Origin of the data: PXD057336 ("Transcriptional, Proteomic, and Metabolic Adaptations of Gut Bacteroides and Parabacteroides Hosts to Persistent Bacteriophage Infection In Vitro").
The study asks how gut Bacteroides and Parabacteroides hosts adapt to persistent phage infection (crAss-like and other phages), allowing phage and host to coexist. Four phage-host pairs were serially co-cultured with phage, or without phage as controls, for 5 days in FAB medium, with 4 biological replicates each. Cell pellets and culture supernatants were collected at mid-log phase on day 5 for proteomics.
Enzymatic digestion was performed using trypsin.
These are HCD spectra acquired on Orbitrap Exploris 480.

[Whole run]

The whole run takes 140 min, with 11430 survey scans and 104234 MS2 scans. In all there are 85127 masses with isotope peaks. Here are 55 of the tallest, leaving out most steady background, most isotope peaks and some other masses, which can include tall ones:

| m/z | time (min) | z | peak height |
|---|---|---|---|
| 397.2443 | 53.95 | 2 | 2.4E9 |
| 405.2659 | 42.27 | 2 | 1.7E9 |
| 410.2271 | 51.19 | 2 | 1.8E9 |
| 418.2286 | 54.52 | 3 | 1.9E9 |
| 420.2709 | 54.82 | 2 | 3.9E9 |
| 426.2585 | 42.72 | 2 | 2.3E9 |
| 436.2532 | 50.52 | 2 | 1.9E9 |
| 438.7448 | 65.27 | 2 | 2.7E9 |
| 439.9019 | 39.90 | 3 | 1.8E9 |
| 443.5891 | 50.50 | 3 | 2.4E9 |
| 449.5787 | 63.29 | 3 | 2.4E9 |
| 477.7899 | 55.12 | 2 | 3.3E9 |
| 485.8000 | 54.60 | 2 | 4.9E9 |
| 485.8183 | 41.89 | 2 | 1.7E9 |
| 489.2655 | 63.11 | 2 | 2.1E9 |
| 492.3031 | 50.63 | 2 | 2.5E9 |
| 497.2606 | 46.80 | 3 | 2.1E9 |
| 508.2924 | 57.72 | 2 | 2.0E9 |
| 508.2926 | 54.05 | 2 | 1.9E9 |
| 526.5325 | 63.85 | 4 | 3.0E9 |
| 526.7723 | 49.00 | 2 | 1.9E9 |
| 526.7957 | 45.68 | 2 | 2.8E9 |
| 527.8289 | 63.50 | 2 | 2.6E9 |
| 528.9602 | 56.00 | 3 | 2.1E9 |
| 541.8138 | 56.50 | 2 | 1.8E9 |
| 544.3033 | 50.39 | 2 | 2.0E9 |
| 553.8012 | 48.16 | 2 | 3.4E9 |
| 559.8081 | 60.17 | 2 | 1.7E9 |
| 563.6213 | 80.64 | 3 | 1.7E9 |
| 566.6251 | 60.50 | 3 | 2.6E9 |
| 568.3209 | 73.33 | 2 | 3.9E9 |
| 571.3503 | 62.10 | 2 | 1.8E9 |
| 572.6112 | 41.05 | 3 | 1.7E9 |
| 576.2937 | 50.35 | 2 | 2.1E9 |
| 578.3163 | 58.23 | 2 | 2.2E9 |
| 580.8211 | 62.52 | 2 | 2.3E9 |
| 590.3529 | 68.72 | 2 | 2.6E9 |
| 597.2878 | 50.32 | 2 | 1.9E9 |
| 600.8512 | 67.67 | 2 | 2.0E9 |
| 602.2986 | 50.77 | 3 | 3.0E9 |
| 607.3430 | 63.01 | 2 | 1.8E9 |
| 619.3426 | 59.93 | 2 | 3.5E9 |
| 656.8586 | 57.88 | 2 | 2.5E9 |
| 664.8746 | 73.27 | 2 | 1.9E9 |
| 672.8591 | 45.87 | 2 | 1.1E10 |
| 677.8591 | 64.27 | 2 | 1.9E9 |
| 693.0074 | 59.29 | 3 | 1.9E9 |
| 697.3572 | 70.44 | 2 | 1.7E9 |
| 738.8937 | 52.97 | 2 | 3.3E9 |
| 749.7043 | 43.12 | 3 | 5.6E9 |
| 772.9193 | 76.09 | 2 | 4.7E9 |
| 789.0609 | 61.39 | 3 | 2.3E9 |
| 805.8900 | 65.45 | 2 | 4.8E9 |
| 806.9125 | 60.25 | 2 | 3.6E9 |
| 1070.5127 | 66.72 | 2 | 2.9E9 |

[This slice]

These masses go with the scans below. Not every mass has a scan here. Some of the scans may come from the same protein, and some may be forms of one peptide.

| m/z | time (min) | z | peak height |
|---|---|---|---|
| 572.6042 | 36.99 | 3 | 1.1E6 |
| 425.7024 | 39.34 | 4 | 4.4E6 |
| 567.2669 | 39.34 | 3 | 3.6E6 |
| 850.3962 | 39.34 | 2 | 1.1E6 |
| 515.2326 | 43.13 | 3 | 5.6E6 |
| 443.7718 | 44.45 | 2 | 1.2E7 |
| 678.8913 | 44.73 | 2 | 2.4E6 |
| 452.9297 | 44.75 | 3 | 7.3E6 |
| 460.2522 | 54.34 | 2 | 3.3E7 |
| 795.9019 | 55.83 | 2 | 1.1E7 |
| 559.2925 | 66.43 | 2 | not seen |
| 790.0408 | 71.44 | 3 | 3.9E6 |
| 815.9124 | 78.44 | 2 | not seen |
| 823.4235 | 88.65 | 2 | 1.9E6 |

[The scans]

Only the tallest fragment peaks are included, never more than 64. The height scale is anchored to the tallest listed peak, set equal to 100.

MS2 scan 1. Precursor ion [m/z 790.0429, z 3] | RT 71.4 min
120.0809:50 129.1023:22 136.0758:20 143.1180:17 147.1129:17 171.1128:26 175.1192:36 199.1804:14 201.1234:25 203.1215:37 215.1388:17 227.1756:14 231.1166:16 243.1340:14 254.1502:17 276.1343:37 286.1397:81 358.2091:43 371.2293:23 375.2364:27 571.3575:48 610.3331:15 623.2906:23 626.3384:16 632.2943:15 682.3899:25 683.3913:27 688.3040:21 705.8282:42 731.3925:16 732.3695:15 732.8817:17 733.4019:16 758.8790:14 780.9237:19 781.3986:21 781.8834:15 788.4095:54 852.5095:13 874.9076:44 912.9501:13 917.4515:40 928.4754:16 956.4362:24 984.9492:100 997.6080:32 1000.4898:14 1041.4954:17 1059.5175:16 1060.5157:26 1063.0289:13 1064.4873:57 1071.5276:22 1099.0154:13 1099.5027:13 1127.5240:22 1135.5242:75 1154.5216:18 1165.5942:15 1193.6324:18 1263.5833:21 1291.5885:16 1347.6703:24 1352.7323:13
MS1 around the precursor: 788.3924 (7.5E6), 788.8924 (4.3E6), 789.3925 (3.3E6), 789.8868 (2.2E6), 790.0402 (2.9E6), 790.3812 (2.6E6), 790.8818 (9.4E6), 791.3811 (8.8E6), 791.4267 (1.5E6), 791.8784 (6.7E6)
Possible sequences:
#1 LGDIGYSIQEHC[+57.0215]ESNSFGVVR picked at isotope +1: 0.90
Assignments: imm F (120.0809), imm Y (136.0758), a2 (143.1180), b2 (171.1128), y1 (175.1192), b3 (286.1397), y15^2 (874.9076), y16^2 (956.4362), y17^2 (984.9492), y18^2 (1041.4954), y19^2 (1099.0154), y20^2 (1127.5240), y10 (1154.5216), y11 (1291.5885)

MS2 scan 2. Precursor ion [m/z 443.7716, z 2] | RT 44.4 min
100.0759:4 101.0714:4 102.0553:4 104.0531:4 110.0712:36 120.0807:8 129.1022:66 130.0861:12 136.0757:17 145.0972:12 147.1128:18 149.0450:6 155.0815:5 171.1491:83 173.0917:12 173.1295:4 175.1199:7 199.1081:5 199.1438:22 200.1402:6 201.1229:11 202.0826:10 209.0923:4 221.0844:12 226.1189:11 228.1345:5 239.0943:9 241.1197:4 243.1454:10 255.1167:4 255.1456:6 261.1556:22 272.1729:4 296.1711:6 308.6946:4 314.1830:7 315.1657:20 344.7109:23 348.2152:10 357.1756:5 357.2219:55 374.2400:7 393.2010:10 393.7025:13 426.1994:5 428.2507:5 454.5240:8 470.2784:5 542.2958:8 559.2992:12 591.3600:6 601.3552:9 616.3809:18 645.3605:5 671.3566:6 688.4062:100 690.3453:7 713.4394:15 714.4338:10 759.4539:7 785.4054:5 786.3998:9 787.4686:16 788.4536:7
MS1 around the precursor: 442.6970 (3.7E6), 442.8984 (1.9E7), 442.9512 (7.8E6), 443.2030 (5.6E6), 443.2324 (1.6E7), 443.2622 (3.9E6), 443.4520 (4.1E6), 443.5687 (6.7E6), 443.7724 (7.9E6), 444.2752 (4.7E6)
Possible sequences:
#1 VVSNLINK: 0.99
Assignments: y1-H2O (129.1022), y1-NH3 (130.0861), y1 (147.1128), a2 (171.1491), b2 (199.1438), y2-H2O (243.1454), y2 (261.1556), int SNL (315.1657), y3 (374.2400), int SNLI (428.2507), y7 (787.4686)

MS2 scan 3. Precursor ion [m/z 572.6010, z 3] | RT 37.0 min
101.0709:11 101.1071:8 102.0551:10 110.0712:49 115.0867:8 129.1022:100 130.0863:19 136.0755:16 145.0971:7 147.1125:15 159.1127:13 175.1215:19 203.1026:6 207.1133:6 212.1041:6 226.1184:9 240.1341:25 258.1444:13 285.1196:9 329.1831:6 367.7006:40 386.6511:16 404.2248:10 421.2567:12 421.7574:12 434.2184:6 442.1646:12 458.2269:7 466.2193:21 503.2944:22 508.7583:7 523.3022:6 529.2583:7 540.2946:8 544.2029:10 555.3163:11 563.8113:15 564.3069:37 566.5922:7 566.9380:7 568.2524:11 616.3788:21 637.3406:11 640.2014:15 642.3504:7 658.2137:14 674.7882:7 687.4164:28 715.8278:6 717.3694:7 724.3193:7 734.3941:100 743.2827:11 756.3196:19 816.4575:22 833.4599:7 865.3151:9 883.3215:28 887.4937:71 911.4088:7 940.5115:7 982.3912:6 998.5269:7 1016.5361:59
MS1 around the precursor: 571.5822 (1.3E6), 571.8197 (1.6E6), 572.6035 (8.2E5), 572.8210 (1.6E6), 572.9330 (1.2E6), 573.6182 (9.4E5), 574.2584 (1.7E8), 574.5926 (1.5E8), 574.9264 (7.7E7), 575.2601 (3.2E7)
Possible sequences:
#1 EM[+15.9949]HEDPQVPNYGKR: 0.90
Assignments: imm Q (101.0709), imm K (101.1071), a1 (102.0551), imm H (110.0712), imm Y (136.0755), y1 (175.1215), y6^2 (367.7006), b7^2 (442.1646), y4 (523.3022), p-H2O^3 (566.5922), y5 (637.3406), b5-H2O (640.2014), b5 (658.2137), y6-NH3 (717.3694), y6 (734.3941), y7 (833.4599), b7-H2O (865.3151), b7 (883.3215), b8 (982.3912)

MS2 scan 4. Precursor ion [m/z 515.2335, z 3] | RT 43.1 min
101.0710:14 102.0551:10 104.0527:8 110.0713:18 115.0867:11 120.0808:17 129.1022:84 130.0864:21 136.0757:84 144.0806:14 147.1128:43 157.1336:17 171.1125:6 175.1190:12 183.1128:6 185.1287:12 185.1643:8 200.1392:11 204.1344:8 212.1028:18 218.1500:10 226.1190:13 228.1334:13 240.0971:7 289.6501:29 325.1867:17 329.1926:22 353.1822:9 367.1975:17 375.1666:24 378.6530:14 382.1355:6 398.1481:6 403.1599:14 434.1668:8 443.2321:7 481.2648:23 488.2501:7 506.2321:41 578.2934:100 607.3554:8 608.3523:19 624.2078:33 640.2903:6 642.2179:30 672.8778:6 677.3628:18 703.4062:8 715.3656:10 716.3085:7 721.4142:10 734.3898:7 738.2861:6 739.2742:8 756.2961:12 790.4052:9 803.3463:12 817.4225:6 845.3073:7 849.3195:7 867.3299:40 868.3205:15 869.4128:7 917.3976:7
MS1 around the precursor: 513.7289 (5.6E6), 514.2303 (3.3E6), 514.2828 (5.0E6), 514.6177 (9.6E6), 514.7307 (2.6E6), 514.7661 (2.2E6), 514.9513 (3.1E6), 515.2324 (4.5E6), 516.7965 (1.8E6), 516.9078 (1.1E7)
Possible sequences:
#1 EMHEDPQVPNYGK: 0.99
Assignments: imm Q (101.0710), a1 (102.0551), imm M (104.0527), imm H (110.0713), y1-H2O (129.1022), y1-NH3 (130.0864), imm Y (136.0757), y1 (147.1128), int QV-CO (200.1392), y2 (204.1344), int PN (212.1028), int PQ (226.1190), int QV (228.1334), y5^2 (289.6501), int PQV (325.1867), y3 (367.1975), int PNY (375.1666), int HED (382.1355), b3 (398.1481), b7^2 (434.1668), y5 (578.2934), b5-H2O (624.2078), b5 (642.2179), y6 (677.3628), b6 (739.2742), b7-H2O (849.3195), b7 (867.3299)

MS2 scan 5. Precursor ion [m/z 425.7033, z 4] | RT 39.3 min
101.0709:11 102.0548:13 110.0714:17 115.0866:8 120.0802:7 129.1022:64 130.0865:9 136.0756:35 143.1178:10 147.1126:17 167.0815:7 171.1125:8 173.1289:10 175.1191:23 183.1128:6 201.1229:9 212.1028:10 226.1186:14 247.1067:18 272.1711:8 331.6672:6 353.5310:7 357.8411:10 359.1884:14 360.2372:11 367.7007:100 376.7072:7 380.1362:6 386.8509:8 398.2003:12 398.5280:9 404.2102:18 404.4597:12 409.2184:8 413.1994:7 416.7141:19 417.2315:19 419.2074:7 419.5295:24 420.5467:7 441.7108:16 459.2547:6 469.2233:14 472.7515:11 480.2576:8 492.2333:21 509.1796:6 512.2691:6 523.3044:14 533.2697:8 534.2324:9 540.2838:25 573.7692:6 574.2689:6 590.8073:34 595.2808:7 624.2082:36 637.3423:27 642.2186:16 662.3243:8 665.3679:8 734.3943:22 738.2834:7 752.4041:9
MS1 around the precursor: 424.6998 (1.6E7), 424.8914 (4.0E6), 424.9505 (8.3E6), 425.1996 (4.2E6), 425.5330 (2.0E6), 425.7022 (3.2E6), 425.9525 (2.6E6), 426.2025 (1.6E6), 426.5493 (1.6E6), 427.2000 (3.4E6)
Against scan 3, the neutral mass is about 16.00 Da lighter. The peaks in common include scan 3's y1, y4, y5, y6 and y6^2. Moved by the same mass: scan 3's b5 to 642.2186.
Possible sequences:
#1 EMHEDPQVPNYGKR: 0.99
Assignments: imm Q (101.0709), a1 (102.0548), imm H (110.0714), imm Y (136.0756), y1 (175.1191), y9^3 (353.5310), y6-NH3^2 (359.1884), y3 (360.2372), y6^2 (367.7007), b3-H2O (380.1362), y7^2 (417.2315), y8-NH3^2 (472.7515), b4-H2O (509.1796), y4 (523.3044), b5-H2O (624.2082), y5 (637.3423), b5 (642.2186), y6 (734.3943)

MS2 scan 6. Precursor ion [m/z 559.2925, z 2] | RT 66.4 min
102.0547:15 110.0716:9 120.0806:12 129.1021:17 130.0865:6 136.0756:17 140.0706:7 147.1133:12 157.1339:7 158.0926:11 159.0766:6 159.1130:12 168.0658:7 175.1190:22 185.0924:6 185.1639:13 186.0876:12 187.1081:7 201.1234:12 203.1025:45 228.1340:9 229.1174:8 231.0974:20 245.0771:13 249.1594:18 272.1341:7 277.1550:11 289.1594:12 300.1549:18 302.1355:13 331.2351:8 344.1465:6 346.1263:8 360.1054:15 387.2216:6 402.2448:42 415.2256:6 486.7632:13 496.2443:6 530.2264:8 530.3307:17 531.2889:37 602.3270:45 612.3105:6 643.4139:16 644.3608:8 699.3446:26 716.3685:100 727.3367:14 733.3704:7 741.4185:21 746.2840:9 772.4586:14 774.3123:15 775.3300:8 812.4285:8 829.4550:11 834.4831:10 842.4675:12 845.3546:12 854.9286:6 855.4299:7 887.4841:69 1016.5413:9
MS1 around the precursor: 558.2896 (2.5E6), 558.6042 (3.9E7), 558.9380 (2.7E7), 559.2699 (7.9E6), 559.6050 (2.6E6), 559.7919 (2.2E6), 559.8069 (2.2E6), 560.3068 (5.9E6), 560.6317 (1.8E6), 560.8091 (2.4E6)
Possible sequences:
#1 TEDEIELLR: 0.99
Assignments: imm E (102.0547), y1-NH3 (158.0926), y1 (175.1190), a2 (203.1025), b2 (231.0974), b3 (346.1263), y4 (530.3307), y5 (643.4139), y6 (772.4586), y7 (887.4841)
Another precursor seems to contribute: VSDIDEDAINAEINR (3+, m/z 558.60): b2 (187.1081), b3 (302.1355), y3 (402.2448), y4 (531.2889), y5 (602.3270), y6 (716.3685), b7 (774.3123), y7 (829.4550), b8 (845.3546)

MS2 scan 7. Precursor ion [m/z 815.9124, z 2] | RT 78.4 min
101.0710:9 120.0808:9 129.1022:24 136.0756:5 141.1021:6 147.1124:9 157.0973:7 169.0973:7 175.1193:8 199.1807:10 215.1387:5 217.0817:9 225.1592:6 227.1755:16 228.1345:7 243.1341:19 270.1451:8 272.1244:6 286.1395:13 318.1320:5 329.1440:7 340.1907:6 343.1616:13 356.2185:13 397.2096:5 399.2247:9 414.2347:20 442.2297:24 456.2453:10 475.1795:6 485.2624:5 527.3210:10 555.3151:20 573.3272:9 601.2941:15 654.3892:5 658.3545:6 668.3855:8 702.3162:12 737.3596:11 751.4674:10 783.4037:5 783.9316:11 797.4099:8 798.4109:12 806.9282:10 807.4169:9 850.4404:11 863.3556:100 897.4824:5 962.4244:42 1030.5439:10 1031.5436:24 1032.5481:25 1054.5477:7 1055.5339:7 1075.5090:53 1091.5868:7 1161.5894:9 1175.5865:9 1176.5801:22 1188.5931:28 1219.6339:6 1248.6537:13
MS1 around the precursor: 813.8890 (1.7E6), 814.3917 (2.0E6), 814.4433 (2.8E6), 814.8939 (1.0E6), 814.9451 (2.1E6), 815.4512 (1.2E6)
Possible sequences:
#1 GVDGLIIVPC[+57.0215]ENSEK picked at isotope +1: 0.99
Assignments: a2 (129.1022), y1 (147.1124), b2 (157.0973), int LI-CO (199.1807), int SE (217.0817), int LI (227.1755), b3 (272.1244), int DGL (286.1395), b4 (329.1440), int DGLI (399.2247), a5 (414.2347), b5 (442.2297), a6 (527.3210), b6 (555.3151), y13^2 (737.3596), y7 (863.3556), y8 (962.4244), y9 (1075.5090), y10 (1188.5931)

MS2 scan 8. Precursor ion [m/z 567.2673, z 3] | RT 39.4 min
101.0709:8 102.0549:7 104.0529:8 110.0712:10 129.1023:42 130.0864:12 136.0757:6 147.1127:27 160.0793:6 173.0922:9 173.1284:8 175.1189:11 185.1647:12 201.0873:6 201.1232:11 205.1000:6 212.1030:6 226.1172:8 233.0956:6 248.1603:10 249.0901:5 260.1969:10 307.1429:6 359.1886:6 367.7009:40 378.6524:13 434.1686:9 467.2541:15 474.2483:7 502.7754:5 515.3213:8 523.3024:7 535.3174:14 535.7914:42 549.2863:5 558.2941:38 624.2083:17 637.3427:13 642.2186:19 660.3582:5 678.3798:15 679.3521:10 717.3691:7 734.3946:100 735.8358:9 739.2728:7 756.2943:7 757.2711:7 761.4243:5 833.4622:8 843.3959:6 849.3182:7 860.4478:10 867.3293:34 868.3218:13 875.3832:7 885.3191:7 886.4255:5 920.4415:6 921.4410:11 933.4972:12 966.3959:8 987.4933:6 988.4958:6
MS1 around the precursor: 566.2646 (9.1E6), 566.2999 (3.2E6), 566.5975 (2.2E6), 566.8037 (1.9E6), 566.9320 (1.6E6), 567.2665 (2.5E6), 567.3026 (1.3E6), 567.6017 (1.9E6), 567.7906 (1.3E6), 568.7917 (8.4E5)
Same neutral mass as scan 5, at another charge and at about the same time. Shared peaks include scan 5's b5, y1, y4, y5, y6 and y6^2.
Possible sequences:
#1 EMHEDPQVPNYGKR: 0.99
Assignments: imm Q (101.0709), a1 (102.0549), imm M (104.0529), imm H (110.0712), imm Y (136.0757), y1 (175.1189), int PN (212.1030), int PQ (226.1172), a2 (233.0956), y6-NH3^2 (359.1886), y6^2 (367.7009), b7^2 (434.1686), y4 (523.3024), b5-H2O (624.2083), y5 (637.3427), b5 (642.2186), y6-NH3 (717.3691), y6 (734.3946), b6 (739.2728), y7 (833.4622), b7-H2O (849.3182), b7 (867.3293), b8 (966.3959)

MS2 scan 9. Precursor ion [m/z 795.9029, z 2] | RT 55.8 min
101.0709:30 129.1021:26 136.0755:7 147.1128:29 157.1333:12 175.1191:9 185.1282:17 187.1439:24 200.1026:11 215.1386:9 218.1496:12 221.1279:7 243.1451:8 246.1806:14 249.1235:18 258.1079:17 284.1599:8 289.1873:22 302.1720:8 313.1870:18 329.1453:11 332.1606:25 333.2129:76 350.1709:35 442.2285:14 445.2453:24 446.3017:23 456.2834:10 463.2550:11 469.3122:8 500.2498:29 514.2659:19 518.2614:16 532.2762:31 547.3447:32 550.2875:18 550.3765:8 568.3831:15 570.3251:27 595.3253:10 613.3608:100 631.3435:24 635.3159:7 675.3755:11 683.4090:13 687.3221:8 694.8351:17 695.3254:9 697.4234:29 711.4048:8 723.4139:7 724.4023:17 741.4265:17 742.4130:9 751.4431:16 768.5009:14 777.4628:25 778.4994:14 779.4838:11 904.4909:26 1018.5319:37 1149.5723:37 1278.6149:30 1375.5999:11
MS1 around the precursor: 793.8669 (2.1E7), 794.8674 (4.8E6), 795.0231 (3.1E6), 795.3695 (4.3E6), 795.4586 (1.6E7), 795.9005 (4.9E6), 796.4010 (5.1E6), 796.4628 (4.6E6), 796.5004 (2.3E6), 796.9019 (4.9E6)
Possible sequences:
#1 IAQEMNYQPNIAAK: 0.99
Assignments: imm Q (101.0709), y1-H2O (129.1021), imm Y (136.0755), y1 (147.1128), a2 (157.1333), b2 (185.1282), y2 (218.1496), y3 (289.1873), b3 (313.1870), int AQE (329.1453), b4 (442.2285), y6 (613.3608), y12-H2O^2 (694.8351), y12-NH3^2 (695.3254), y7-NH3 (724.4023), y7 (741.4265), y8 (904.4909), y9 (1018.5319), y10 (1149.5723), y11 (1278.6149)

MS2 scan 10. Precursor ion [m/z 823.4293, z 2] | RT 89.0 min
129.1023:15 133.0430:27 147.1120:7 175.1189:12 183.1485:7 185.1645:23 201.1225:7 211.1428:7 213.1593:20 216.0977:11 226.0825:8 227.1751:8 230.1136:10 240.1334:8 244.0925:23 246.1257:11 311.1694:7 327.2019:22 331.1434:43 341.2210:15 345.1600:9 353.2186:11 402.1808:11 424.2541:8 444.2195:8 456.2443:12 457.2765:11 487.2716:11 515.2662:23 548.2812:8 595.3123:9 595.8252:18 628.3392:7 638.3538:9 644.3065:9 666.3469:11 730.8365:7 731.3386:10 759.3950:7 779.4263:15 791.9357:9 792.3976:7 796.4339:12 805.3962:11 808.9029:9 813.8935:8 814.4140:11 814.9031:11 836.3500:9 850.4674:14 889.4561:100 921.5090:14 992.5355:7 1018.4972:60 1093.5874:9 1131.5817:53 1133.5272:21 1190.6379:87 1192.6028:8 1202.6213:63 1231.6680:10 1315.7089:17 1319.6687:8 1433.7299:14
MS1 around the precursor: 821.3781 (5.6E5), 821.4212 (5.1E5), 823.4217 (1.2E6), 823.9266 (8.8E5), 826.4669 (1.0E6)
Possible sequences:
#1 GLC[+57.0215]IAIEPMITQGSR: 0.90
Assignments: imm C(cam) (133.0430), y1 (175.1189), b3 (331.1434), int C[+57.0215]IA (345.1600), a5 (487.2716), b5 (515.2662), y5 (548.2812), b6 (628.3392), y7 (792.3976), p-H2O^2 (814.4140), p-NH3^2 (814.9031), y8 (889.4561), y9 (1018.4972), y10 (1131.5817), y11 (1202.6213), y12 (1315.7089)
Another precursor seems to contribute: IVNEPTAAALAYGLDK (2+, m/z 823.45): y1 (147.1120), b2 (213.1593), b3 (327.2019), b4 (456.2443), y5 (595.3123), y6 (666.3469), y7 (779.4263), y8 (850.4674), y9 (921.5090), y10 (992.5355), y11 (1093.5874), y12 (1190.6379), y14 (1433.7299)

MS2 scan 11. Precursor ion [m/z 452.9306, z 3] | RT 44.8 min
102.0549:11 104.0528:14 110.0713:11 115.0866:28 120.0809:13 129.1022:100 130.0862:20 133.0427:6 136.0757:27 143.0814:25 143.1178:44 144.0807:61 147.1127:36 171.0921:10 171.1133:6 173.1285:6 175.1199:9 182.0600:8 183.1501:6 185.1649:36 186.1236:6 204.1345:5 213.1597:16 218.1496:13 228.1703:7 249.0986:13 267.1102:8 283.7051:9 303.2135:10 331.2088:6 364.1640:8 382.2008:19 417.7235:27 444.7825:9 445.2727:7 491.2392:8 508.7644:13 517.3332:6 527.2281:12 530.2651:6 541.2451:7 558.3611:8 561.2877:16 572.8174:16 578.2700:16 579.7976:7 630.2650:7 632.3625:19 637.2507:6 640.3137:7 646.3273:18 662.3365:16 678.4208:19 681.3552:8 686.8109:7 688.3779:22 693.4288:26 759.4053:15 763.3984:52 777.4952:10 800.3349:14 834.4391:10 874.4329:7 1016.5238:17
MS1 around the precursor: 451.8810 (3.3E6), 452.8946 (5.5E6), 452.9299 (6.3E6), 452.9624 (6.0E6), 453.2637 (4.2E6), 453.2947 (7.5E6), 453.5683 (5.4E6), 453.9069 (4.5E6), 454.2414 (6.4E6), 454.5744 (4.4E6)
Possible sequences:
#1 LVKPGVTTGELDK: 0.99
Assignments: imm E (102.0549), y1-H2O (129.1022), y1-NH3 (130.0862), y1 (147.1127), a2 (185.1649), b2 (213.1597), y7^2 (382.2008), y10^2 (508.7644), y5 (561.2877), y11^2 (572.8174), y6 (662.3365), b7-NH3 (678.4208), y10 (1016.5238)

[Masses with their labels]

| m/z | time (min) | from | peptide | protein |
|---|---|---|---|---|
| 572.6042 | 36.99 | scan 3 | EM[+15.9949]HEDPQVPNYGKR | map |
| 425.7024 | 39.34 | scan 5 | EMHEDPQVPNYGKR | map |
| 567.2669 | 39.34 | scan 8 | EMHEDPQVPNYGKR | map |
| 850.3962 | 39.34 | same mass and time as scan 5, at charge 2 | EMHEDPQVPNYGKR | map |
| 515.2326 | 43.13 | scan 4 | EMHEDPQVPNYGK | map |
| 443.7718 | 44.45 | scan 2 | VVSNLINK | LacI family transcriptional regulator (A0AAQ0RS12) |
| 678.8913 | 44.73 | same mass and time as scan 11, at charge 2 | LVKPGVTTGELDK | map |
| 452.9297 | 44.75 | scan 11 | LVKPGVTTGELDK | map |
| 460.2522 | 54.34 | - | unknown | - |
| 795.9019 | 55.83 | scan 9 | IAQEMNYQPNIAAK | LacI family transcriptional regulator (A0AAQ0RS12) |
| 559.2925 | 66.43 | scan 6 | TEDEIELLR | map |
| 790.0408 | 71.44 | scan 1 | LGDIGYSIQEHC[+57.0215]ESNSFGVVR picked at isotope +1 | map |
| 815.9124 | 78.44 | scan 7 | GVDGLIIVPC[+57.0215]ENSEK picked at isotope +1 | LacI family transcriptional regulator (A0AAQ0RS12) |
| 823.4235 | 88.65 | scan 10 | GLC[+57.0215]IAIEPMITQGSR | map |

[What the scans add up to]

- Scans 1, 3, 4, 5, 6, 8, 10 and 11: 6 peptides of Methionine aminopeptidase (map, A0A414L0N4, Bacteroides intestinalis). These scans cover residues 6-14, 30-42, 148-168, 178-191 and 200-214 of its 265 residues.
- Scans 2, 7 and 9: 3 peptides of LacI family transcriptional regulator (DWX27_16295, A0AAQ0RS12, Bacteroides intestinalis). These scans cover residues 47-60 and 115-137 of its 334 residues.